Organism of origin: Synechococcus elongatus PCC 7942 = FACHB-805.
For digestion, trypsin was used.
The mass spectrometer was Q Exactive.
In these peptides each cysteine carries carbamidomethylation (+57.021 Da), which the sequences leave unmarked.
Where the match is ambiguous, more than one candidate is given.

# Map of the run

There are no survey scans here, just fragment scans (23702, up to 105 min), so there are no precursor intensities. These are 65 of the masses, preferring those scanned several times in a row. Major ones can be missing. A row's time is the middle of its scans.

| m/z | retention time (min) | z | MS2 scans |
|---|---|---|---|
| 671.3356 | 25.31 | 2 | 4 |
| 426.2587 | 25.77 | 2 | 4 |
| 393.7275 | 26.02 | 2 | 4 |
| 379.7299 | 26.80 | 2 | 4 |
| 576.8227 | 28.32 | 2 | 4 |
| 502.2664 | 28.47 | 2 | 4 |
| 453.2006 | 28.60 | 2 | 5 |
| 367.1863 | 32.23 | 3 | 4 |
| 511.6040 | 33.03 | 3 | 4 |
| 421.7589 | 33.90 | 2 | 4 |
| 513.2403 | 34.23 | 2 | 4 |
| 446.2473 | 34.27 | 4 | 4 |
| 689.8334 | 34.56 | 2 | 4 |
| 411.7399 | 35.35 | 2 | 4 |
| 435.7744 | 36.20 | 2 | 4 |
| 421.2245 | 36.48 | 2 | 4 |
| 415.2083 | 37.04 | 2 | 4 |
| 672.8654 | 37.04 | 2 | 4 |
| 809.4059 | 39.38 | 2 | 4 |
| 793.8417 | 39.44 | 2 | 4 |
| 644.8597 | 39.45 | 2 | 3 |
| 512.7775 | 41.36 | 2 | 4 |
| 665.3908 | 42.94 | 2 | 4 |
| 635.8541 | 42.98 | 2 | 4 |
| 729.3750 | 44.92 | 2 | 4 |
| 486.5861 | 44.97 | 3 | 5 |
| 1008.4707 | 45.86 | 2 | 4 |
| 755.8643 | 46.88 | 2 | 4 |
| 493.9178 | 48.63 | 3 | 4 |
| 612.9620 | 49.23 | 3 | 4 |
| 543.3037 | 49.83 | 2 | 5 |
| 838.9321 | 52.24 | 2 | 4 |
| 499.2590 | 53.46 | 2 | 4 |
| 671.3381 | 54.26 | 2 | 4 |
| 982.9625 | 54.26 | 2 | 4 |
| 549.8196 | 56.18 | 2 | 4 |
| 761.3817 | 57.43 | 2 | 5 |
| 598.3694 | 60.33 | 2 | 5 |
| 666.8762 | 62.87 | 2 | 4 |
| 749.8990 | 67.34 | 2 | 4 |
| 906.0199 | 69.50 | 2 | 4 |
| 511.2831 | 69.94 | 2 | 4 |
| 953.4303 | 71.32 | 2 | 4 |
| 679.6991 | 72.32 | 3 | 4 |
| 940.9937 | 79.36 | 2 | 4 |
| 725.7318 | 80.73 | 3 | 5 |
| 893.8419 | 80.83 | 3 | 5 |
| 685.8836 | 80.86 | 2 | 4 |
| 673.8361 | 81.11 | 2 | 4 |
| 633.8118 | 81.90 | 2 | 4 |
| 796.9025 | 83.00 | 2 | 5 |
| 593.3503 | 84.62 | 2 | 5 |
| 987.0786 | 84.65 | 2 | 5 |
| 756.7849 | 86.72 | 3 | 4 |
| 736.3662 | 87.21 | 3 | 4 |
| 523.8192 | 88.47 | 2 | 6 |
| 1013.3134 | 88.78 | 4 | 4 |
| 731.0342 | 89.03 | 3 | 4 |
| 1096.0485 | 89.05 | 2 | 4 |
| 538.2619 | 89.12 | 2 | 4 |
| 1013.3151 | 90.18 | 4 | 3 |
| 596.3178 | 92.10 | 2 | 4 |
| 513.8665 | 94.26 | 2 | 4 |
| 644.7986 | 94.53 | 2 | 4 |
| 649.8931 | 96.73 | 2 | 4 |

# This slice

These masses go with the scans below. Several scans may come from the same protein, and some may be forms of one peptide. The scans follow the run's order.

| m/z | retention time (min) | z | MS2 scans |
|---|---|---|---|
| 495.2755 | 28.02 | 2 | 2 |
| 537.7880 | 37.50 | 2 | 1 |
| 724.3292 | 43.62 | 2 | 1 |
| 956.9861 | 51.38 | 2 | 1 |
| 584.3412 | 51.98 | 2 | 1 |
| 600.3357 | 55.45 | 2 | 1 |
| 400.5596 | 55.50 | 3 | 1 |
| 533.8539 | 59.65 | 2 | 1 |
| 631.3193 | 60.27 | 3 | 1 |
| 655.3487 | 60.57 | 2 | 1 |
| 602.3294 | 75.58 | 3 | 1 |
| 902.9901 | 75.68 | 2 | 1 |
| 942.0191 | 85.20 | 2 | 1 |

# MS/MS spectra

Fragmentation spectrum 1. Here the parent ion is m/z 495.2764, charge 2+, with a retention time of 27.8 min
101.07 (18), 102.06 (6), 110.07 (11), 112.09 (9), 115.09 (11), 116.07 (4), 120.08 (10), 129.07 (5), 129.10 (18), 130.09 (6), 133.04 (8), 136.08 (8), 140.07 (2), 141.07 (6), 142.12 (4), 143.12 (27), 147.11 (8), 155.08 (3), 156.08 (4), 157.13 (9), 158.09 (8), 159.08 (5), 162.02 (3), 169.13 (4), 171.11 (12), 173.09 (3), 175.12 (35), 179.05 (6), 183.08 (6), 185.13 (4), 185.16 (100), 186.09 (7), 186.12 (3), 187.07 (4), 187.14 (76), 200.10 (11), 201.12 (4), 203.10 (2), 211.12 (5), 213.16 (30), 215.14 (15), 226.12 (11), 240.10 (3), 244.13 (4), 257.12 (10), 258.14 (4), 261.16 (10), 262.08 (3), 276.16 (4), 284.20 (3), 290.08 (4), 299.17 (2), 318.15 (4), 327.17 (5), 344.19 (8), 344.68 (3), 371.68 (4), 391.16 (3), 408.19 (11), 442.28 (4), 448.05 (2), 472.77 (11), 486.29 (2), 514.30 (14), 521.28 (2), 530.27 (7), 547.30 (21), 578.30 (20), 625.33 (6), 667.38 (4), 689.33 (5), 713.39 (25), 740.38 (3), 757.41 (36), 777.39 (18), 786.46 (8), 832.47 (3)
Peaks accounted for:
- imm. Q, 101.07
- y1-18, 129.10
- y1-17, 130.09
- y1, 147.11
- a2, 185.16
- b2, 213.16
- y2-17, 244.13
- int AQG, 257.12
- y2, 261.16
- b3, 284.20
- int VAQ, 299.17
- int GLM[Oxidation], 318.15
- y3-64, 344.19
- y3-17, 391.16
- y3, 408.19
- y5-64, 514.30
- y4, 521.28
- y5, 578.30
- y6-17, 689.33
- y7-64, 713.39
- y7, 777.39
Rank 1: LVAQGLM[Oxidation]NK
Confidence: 98%
Source protein: Two component transcriptional regulator, LuxR family (Synpcc7942_1860, Q31M29)

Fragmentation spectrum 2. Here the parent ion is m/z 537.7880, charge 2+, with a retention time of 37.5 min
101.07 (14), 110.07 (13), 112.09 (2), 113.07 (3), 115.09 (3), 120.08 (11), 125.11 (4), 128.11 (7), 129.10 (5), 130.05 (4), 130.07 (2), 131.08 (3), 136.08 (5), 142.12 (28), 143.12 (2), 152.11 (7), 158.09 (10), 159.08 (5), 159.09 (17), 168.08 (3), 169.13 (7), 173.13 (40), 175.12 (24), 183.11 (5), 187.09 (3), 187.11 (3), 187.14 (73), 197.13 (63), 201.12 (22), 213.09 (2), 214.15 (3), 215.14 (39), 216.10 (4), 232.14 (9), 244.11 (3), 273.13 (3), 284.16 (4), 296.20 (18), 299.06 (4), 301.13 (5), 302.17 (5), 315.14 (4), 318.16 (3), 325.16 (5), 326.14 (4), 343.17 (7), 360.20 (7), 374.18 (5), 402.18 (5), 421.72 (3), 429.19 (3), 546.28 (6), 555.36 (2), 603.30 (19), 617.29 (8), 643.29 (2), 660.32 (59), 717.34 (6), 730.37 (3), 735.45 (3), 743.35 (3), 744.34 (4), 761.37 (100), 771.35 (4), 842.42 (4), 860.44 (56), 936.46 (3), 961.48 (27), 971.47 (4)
Peaks accounted for:
- imm. Q, 101.07
- imm. R-17, 112.09
- int TG-28, 131.08
- y1-17, 158.09
- int TG, 159.08
- imm. W, 159.09
- int TV-28, 173.13
- y1, 175.12
- int TV-18, 183.11
- a2, 187.14
- b2-18, 197.13
- int TV, 201.12
- b2, 215.14
- int TGG, 216.10
- y2, 232.14
- int GW, 244.11
- int TVT-18, 284.16
- b3-18, 296.20
- int GGW, 301.13
- int TVT, 302.17
- int WQ, 315.14
- y3-17, 343.17
- y3, 360.20
- int TGGW, 402.18
- y8-18^2+, 421.72
- int GGWQ, 429.19
- y4, 546.28
- y5, 603.30
- y6-17, 643.29
- y6, 660.32
- y7-18, 743.35
- y7-17, 744.34
- y7, 761.37
- y8, 860.44
- y9, 961.48
Rank 1: ITVTGGWQGR
Confidence: 99%
Source protein: YdbS-like PH domain-containing protein (Synpcc7942_1616, Q31MS3)

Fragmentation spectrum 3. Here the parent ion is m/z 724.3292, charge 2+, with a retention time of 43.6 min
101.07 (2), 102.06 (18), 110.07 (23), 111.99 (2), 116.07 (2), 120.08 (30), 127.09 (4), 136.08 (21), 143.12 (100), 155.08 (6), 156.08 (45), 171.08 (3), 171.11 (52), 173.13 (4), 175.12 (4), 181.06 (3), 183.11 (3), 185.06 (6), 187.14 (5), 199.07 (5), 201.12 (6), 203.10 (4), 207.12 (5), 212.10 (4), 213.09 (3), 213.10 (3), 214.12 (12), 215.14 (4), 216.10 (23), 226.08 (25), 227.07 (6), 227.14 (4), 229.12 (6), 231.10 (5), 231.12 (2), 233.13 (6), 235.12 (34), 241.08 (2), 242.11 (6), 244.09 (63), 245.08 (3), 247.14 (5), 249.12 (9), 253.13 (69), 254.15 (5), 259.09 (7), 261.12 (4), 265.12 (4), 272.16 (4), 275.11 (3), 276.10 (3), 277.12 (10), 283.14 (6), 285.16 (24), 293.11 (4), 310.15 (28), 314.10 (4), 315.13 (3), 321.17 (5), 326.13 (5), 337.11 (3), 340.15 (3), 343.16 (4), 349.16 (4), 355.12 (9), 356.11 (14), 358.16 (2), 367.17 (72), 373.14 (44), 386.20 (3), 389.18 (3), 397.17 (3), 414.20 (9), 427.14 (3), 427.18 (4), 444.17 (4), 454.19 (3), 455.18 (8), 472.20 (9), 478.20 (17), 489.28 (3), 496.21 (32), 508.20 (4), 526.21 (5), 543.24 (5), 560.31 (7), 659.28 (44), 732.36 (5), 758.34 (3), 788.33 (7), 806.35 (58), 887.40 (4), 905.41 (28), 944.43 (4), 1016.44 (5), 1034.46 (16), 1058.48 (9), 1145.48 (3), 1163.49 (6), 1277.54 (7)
Peaks accounted for:
- imm. E, 102.06
- imm. H, 110.07
- imm. F, 120.08
- int GP-28, 127.09
- imm. Y, 136.08
- a2, 143.12
- int GP, 155.08
- y1, 156.08
- b2, 171.11
- int EV-28, 201.12
- int GGP, 212.10
- int VN, 214.12
- int NE-28, 216.10
- int NE-18, 226.08
- int EV, 229.12
- int EE-28, 231.10
- y2-18, 235.12
- int EE-18, 241.08
- int NE, 244.09
- int VF, 247.14
- y2, 253.13
- int EE, 259.09
- int YE-28, 265.12
- b3, 285.16
- int YE, 293.11
- y3, 310.15
- int EEV-18, 340.15
- int VNE, 343.16
- y4-18, 349.16
- int NEE-18, 355.12
- int EEV, 358.16
- y4, 367.17
- int NEE, 373.14
- a4, 386.20
- b4-17, 397.17
- b4, 414.20
- int VNEE, 472.20
- y5-18, 478.20
- y5, 496.21
- b5-17, 526.21
- b5, 543.24
- y6, 659.28
- y7-18, 788.33
- y7, 806.35
- y8-18, 887.40
- y8, 905.41
- y9-18, 1016.44
- y9, 1034.46
- y10-18, 1145.48
- y10, 1163.49
- y11, 1277.54
Rank 1: AVNEEVFYEGGPH
Confidence: 99%
Source protein: YdbS-like PH domain-containing protein (Synpcc7942_1616, Q31MS3)

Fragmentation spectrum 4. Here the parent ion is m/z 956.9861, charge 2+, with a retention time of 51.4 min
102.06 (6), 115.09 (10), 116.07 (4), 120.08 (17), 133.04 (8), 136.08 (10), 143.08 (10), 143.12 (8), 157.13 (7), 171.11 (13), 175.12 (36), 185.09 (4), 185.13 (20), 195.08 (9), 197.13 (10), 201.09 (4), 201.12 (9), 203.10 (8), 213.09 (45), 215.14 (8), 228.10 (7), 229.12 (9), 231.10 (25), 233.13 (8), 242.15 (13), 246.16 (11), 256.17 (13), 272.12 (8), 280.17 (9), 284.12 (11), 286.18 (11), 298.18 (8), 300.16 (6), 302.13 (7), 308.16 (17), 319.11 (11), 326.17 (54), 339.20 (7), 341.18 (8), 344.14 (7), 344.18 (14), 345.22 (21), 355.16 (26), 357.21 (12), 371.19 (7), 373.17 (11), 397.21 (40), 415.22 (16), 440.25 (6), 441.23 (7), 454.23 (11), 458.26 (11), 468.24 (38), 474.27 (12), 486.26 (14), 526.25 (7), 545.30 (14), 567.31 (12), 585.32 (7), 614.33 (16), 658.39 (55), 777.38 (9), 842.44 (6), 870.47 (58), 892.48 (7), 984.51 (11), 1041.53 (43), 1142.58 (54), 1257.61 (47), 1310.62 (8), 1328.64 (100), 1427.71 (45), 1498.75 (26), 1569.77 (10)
Peaks accounted for:
- a1, 102.06
- int AA-28, 115.09
- int AA, 143.08
- int AV-28, 143.12
- int IA-28, 157.13
- int AV, 171.11
- y1, 175.12
- int IA, 185.13
- int TI-18, 197.13
- int AE, 201.09
- int DL-28, 201.12
- a2, 203.10
- b2-18, 213.09
- int TI, 215.14
- int DL, 229.12
- b2, 231.10
- int AAV, 242.15
- y2, 246.16
- int IAA, 256.17
- int TIA, 286.18
- int DLA, 300.16
- b3-18, 326.17
- b3, 344.18
- y3, 345.22
- int TIAA, 357.21
- int AEVA, 371.19
- b4-18, 397.21
- b4, 415.22
- a5, 458.26
- b5-18, 468.24
- y4, 474.27
- b5, 486.26
- int PDLAE, 526.25
- y5, 545.30
- b6-18, 567.31
- b6, 585.32
- y6, 658.39
- y8, 870.47
- y9, 984.51
- y10, 1041.53
- y11, 1142.58
- y12, 1257.61
- y13, 1328.64
- y14, 1427.71
- y15, 1498.75
Rank 1: ETIAAVADTGNPDLAEVAR
Confidence: 99%
Source protein: Two component transcriptional regulator, LuxR family (Synpcc7942_1860, Q31M29)

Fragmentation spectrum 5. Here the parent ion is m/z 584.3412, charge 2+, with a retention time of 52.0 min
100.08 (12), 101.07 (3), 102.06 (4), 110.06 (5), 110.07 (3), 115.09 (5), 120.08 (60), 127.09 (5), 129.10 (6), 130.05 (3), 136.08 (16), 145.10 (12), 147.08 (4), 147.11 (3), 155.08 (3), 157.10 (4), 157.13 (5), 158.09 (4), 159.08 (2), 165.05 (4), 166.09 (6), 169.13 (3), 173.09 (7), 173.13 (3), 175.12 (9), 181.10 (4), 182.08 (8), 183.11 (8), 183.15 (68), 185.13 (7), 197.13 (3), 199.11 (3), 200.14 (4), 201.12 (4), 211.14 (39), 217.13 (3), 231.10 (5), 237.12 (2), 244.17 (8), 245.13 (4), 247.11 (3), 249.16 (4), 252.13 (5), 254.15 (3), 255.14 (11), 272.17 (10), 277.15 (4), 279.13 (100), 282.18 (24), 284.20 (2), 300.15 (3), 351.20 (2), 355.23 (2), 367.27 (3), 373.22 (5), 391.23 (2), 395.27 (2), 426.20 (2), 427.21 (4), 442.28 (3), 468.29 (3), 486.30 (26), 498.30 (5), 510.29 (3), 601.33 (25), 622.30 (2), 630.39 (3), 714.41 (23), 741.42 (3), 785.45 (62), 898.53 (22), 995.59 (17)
Peaks accounted for:
- a2, 145.10
- b2-18, 155.08
- y1-17, 158.09
- b2, 173.09
- y1, 175.12
- b3-18, 252.13
- y2-17, 255.14
- y2, 272.17
- int PLA, 282.18
- int ALD, 300.15
- y3, 373.22
- int PLAL, 395.27
- y4-18, 468.29
- y4, 486.30
- y9^2+, 498.30
- int PLALD, 510.29
- y5, 601.33
- y6, 714.41
- y7, 785.45
- y8, 898.53
- y9, 995.59
Rank 1: ATPLALDLTPR
Confidence: 99%
Source protein: Two component transcriptional regulator, LuxR family (Synpcc7942_1860, Q31M29)

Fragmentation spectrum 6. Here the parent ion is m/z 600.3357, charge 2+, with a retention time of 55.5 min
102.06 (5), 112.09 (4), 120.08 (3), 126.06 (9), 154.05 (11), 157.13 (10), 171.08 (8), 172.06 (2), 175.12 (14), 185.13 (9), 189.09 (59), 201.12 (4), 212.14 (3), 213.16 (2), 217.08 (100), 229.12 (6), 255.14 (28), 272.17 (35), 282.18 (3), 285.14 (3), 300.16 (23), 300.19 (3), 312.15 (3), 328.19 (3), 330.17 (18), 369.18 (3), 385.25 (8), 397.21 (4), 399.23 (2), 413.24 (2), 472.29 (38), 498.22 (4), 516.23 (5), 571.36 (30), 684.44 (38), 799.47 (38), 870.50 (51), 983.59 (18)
Peaks accounted for:
- imm. E, 102.06
- imm. R-17, 112.09
- int IA-28, 157.13
- y1, 175.12
- int IA, 185.13
- a2, 189.09
- int SI, 201.12
- int LV, 213.16
- b2, 217.08
- int DL, 229.12
- y2-17, 255.14
- y2, 272.17
- int LVS-18, 282.18
- int IAD, 300.16
- int LVS, 300.19
- b3-18, 312.15
- int DLV, 328.19
- b3, 330.17
- y3, 385.25
- int ADLV, 399.23
- int IADL, 413.24
- y4, 472.29
- b5-18, 498.22
- b5, 516.23
- y5, 571.36
- y6, 684.44
- y7, 799.47
- y8, 870.50
- y9, 983.59
Rank 1: SEIADLVSIPR
Confidence: 99%
Source protein: YdbS-like PH domain-containing protein (Synpcc7942_1616, Q31MS3)

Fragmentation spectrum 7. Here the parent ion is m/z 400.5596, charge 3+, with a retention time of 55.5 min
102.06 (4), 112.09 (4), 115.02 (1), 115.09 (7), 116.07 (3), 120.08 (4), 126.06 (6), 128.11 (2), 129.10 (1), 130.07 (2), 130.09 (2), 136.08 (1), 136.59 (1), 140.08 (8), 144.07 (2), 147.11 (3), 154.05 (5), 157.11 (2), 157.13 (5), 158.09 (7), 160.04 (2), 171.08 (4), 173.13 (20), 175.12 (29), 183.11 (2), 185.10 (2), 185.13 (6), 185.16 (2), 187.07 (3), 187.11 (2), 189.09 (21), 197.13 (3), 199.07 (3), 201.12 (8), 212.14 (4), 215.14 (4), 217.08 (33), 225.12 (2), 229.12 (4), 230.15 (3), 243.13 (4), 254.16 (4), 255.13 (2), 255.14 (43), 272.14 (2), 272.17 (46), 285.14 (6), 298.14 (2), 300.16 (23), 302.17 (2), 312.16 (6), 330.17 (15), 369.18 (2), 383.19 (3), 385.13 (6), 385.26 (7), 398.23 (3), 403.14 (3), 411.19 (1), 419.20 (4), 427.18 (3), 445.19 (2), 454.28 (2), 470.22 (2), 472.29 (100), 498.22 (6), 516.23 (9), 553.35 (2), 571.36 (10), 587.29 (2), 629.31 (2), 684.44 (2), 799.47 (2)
Same neutral mass as scan 6, in a different charge state and at about the same time. Shared peaks include that scan's b5, y1, y2, y3, y4, y5, y6 and y7.
Peaks accounted for:
- imm. E, 102.06
- imm. R-17, 112.09
- y2^2+, 136.59
- y1-18, 157.11
- int IA-28, 157.13
- y1-17, 158.09
- int SI-28, 173.13
- y1, 175.12
- int SI-18, 183.11
- int IA, 185.13
- int AD, 187.07
- int VS, 187.11
- a2, 189.09
- b2-18, 199.07
- int SI, 201.12
- int EI-28, 215.14
- b2, 217.08
- int EI-18, 225.12
- int DL, 229.12
- int EI, 243.13
- y2-18, 254.16
- y2-17, 255.14
- y2, 272.17
- int IAD, 300.16
- a3, 302.17
- b3-18, 312.16
- b3, 330.17
- b4-18, 383.19
- y3, 385.26
- y4-18, 454.28
- y4, 472.29
- b5-18, 498.22
- b5, 516.23
- y5-18, 553.35
- y5, 571.36
- b6, 629.31
- y6, 684.44
- y7, 799.47
Rank 1: SEIADLVSIPR
Confidence: 99%
Source protein: YdbS-like PH domain-containing protein (Synpcc7942_1616, Q31MS3)

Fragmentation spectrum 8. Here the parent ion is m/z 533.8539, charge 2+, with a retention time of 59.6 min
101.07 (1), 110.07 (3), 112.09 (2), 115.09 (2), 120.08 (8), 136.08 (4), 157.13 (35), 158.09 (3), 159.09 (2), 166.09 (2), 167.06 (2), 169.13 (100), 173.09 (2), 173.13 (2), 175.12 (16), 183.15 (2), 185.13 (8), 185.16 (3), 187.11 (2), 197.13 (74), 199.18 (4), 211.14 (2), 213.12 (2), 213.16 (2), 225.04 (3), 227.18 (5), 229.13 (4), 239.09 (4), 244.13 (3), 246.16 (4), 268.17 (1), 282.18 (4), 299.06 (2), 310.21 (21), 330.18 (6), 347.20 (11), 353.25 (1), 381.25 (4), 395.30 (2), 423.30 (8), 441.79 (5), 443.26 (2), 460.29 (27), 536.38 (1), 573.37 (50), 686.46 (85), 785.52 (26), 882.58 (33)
Peaks accounted for:
- imm. R-17, 112.09
- a2, 157.13
- y1-17, 158.09
- int PV-28, 169.13
- int TA, 173.09
- y1, 175.12
- int LP-28, 183.15
- b2, 185.13
- int VI-28, 185.16
- int PV, 197.13
- int IL-28, 199.18
- int LP, 211.14
- int VI, 213.16
- int IL, 227.18
- y2-17, 229.13
- y2, 246.16
- b3, 282.18
- int LPV, 310.21
- y3-17, 330.18
- y3, 347.20
- a4, 353.25
- b4, 381.25
- int LPVI, 423.30
- y8^2+, 441.79
- y4-17, 443.26
- y4, 460.29
- int PVILL, 536.38
- y5, 573.37
- y6, 686.46
- y7, 785.52
- y8, 882.58
Rank 1: ALPVILLTAR
Confidence: 99%
Source protein: Two component transcriptional regulator, LuxR family (Synpcc7942_1860, Q31M29)

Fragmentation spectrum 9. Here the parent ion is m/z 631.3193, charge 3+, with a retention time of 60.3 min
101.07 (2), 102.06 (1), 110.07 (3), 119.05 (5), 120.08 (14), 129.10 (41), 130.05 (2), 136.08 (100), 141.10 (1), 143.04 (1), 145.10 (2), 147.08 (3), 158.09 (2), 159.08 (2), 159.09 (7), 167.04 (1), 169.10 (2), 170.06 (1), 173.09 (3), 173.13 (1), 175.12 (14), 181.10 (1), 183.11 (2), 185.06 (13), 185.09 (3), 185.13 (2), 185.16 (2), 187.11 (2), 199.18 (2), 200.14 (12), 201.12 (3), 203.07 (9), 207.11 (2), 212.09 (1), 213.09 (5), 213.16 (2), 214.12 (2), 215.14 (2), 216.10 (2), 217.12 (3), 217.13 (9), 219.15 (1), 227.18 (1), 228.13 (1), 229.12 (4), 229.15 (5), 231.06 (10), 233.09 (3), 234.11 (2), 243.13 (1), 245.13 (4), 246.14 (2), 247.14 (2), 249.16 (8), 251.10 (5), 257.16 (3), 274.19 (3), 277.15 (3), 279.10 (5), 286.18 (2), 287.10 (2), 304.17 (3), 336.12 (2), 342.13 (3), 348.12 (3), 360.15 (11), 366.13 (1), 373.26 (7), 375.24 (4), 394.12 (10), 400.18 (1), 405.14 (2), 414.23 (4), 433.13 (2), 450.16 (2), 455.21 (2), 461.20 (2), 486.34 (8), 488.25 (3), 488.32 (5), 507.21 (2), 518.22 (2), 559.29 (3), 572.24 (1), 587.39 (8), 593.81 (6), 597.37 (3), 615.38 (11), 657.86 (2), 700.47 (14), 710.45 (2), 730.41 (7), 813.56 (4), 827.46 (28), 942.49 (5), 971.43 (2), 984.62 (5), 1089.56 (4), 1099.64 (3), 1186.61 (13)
Peaks accounted for:
- imm. E, 102.06
- imm. F, 120.08
- imm. Y, 136.08
- y1-17, 158.09
- y1, 175.12
- int DP-28, 185.09
- int IA, 185.13
- int LV-28, 185.16
- int AK, 200.14
- a2, 203.07
- int DP, 213.09
- int LV, 213.16
- int EL-28, 215.14
- int PF-28, 217.13
- b2, 231.06
- int EL, 243.13
- int PF, 245.13
- int YI-28, 249.16
- int DY-28, 251.10
- y2-17, 257.16
- y2, 274.19
- int YI, 277.15
- int DY, 279.10
- int PDE, 342.13
- int PFD, 360.15
- a3, 366.13
- y3, 373.26
- b3, 394.12
- y7^2+, 414.23
- int PDEL, 455.21
- y4, 486.34
- int KPFD, 488.25
- b4, 507.21
- int PFDPD, 572.24
- y10^2+, 593.81
- y5-18, 597.37
- y5, 615.38
- y11^2+, 657.86
- y6, 730.41
- y7, 827.46
- y8, 942.49
- y9, 1089.56
- y10, 1186.61
Rank 1: DDYIAKPFDPDELVVR
Confidence: 99%
Source protein: Two component transcriptional regulator, LuxR family (Synpcc7942_1860, Q31M29)

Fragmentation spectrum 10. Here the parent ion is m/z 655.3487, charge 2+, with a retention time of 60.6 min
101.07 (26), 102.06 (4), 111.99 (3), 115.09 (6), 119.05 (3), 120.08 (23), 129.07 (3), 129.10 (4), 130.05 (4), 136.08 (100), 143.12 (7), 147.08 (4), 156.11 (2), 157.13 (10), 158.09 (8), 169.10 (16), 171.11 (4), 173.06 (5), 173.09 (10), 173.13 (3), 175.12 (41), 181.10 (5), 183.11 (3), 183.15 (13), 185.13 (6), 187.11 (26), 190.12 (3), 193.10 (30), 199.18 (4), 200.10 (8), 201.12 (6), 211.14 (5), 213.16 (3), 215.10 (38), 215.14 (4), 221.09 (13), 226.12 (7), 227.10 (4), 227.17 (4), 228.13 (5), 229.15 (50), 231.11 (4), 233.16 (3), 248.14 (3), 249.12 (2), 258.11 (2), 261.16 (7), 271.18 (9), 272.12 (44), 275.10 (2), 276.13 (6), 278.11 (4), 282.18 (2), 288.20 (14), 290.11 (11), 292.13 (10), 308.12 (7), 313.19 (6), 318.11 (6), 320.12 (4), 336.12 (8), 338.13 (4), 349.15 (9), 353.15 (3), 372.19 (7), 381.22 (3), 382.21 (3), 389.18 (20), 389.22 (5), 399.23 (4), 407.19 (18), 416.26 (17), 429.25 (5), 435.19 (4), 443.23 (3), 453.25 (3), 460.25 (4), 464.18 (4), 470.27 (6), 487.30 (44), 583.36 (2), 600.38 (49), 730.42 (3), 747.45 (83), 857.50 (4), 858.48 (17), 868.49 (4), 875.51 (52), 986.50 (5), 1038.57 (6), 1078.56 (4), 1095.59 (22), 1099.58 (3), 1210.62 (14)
Peaks accounted for:
- imm. Q, 101.07
- imm. F, 120.08
- imm. Y, 136.08
- int LA-28, 157.13
- y1-17, 158.09
- int DG, 173.06
- y1, 175.12
- int LA, 185.13
- a2, 187.11
- int GY-28, 193.10
- int AQ, 200.10
- b2, 215.10
- int GY, 221.09
- int FL-28, 233.16
- int QF-28, 248.14
- int FL, 261.16
- y2-17, 271.18
- b3, 272.12
- int QF, 276.13
- y2, 288.20
- int YQ, 292.13
- int LAQ, 313.19
- int DGY, 336.12
- int GYQ, 349.15
- int QFL, 389.22
- y3-17, 399.23
- a4, 407.19
- y3, 416.26
- b4, 435.19
- int QFLA, 460.25
- int DGYQ, 464.18
- y4-17, 470.27
- y4, 487.30
- y5-17, 583.36
- y5, 600.38
- y6-17, 730.42
- y6, 747.45
- y7-17, 858.48
- y7, 875.51
- y8, 1038.57
- y9-17, 1078.56
- y9, 1095.59
- y10, 1210.62
Rank 1: VDGYQFLAQLR
Confidence: 99%
Source protein: Two component transcriptional regulator, LuxR family (Synpcc7942_1860, Q31M29)

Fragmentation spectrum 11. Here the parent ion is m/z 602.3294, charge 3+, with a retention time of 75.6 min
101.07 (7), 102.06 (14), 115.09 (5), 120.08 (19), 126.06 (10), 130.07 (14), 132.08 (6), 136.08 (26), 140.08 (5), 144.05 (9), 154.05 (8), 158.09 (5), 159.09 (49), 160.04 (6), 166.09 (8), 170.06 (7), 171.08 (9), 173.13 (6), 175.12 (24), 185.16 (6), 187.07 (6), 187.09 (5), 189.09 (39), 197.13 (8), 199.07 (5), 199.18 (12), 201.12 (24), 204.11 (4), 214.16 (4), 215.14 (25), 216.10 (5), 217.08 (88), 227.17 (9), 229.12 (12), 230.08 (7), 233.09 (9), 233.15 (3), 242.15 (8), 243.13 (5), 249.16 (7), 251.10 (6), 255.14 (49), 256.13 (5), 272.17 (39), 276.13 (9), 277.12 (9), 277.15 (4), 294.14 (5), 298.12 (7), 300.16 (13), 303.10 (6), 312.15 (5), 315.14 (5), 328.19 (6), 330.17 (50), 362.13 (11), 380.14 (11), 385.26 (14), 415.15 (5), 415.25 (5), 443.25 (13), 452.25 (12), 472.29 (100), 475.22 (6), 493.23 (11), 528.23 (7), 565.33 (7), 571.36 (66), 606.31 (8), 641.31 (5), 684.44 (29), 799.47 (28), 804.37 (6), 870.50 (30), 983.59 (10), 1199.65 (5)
Compared with scan 7, this peptide measures about 605.31 Da heavier. Recurring here: scan 7's b3, y1, y2, y3, y4, y5, y6 and y7.
Peaks accounted for:
- imm. E, 102.06
- imm. Y, 136.08
- y1-17, 158.09
- int SI-28, 173.13
- y1, 175.12
- int AD, 187.07
- a2, 189.09
- b2-18, 199.07
- int II-28, 199.18
- int SI, 201.12
- int EI-28, 215.14
- b2, 217.08
- int II, 227.17
- int DL, 229.12
- int YS-18, 233.09
- int EI, 243.13
- int IY-28, 249.16
- int YS, 251.10
- y2-17, 255.14
- y2, 272.17
- int IY, 277.15
- int IAD, 300.16
- b3-18, 312.15
- int DLV, 328.19
- b3, 330.17
- int YSE-18, 362.13
- int YSE, 380.14
- y3, 385.26
- a4, 415.25
- b4, 443.25
- y4, 472.29
- int IYSE, 493.23
- y5, 571.36
- b5, 606.31
- y6, 684.44
- y7, 799.47
- b7-18, 804.37
- y8, 870.50
- y9, 983.59
Rank 1: SEIIYSEIADLVSIPR
Confidence: 99%
Source protein: YdbS-like PH domain-containing protein (Synpcc7942_1616, Q31MS3)

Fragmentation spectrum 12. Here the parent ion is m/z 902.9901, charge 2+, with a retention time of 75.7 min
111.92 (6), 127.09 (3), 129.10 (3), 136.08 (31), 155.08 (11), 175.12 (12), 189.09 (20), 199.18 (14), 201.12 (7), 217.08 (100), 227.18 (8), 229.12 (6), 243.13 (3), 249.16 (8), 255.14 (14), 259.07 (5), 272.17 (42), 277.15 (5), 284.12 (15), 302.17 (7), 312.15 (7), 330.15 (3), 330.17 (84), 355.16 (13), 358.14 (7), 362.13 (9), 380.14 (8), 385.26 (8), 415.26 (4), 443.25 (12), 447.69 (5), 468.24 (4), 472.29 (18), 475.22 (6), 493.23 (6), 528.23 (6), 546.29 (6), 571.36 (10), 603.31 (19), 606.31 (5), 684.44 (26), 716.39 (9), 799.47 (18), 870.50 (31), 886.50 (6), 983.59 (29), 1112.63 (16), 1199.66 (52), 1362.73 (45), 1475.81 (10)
The same neutral mass as scan 11, in a different charge state and at about the same time. Recurring here: that scan's y2, y3, y4, y5, y6, y7, y8 and y9.
Peaks accounted for:
- imm. Y, 136.08
- y1, 175.12
- a2, 189.09
- int II-28, 199.18
- int SI, 201.12
- b2, 217.08
- int II, 227.18
- int DL, 229.12
- int EI, 243.13
- int IY-28, 249.16
- y2-17, 255.14
- y2, 272.17
- int IY, 277.15
- a3, 302.17
- b3-18, 312.15
- b3, 330.17
- int YSE-18, 362.13
- int YSE, 380.14
- y3, 385.26
- a4, 415.26
- b4, 443.25
- y4, 472.29
- int IYSE, 493.23
- y5, 571.36
- b5, 606.31
- y6, 684.44
- y7, 799.47
- y8, 870.50
- y9, 983.59
- y10, 1112.63
- y11, 1199.66
- y12, 1362.73
- y13, 1475.81
Rank 1: SEIIYSEIADLVSIPR
Confidence: 99%
Source protein: YdbS-like PH domain-containing protein (Synpcc7942_1616, Q31MS3)

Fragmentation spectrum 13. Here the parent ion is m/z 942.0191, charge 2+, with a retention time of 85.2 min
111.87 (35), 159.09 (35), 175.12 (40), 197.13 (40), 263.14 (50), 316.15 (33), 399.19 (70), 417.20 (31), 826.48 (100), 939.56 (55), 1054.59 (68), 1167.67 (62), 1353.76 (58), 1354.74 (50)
Peaks accounted for:
- imm. W, 159.09
- y1, 175.12
- int PV, 197.13
- b3, 316.15
- b4-18, 399.19
- b4, 417.20
- y8, 826.48
- y9, 939.56
- y10, 1054.59
- y11, 1167.67
Rank 1: SDLTLWLDLPVAIAAER
Confidence: 99%
Source protein: Thymidylate kinase (tmk, Q31S44)

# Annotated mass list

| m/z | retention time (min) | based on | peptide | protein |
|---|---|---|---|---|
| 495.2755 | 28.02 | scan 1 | LVAQGLM[Oxidation]NK | Two component transcriptional regulator, LuxR family (Q31M29) |
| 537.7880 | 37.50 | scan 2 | ITVTGGWQGR | YdbS-like PH domain-containing protein (Q31MS3) |
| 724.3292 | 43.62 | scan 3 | AVNEEVFYEGGPH | YdbS-like PH domain-containing protein (Q31MS3) |
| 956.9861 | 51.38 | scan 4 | ETIAAVADTGNPDLAEVAR | Two component transcriptional regulator, LuxR family (Q31M29) |
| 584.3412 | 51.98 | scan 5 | ATPLALDLTPR | Two component transcriptional regulator, LuxR family (Q31M29) |
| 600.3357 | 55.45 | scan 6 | SEIADLVSIPR | YdbS-like PH domain-containing protein (Q31MS3) |
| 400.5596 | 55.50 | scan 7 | SEIADLVSIPR | YdbS-like PH domain-containing protein (Q31MS3) |
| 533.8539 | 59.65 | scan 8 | ALPVILLTAR | Two component transcriptional regulator, LuxR family (Q31M29) |
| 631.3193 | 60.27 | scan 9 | DDYIAKPFDPDELVVR | Two component transcriptional regulator, LuxR family (Q31M29) |
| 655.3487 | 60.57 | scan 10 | VDGYQFLAQLR | Two component transcriptional regulator, LuxR family (Q31M29) |
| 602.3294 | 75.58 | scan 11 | SEIIYSEIADLVSIPR | YdbS-like PH domain-containing protein (Q31MS3) |
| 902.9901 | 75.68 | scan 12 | SEIIYSEIADLVSIPR | YdbS-like PH domain-containing protein (Q31MS3) |
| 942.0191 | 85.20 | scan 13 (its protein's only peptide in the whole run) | SDLTLWLDLPVAIAAER | tmk (rests on one peptide) |

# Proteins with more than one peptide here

- Scans 1, 4, 5, 8, 9 and 10: 6 peptides of Two component transcriptional regulator, LuxR family (Synpcc7942_1860, Q31M29). These scans cover residues 64-74, 81-90, 105-120, 130-148, 167-177 and 184-192 of its 235 residues.
- Scans 2, 3, 6, 7, 11 and 12: 4 peptides of YdbS-like PH domain-containing protein (Synpcc7942_1616, Q31MS3). These scans cover residues 2-14, 53-62 and 65-80 of its 128 residues.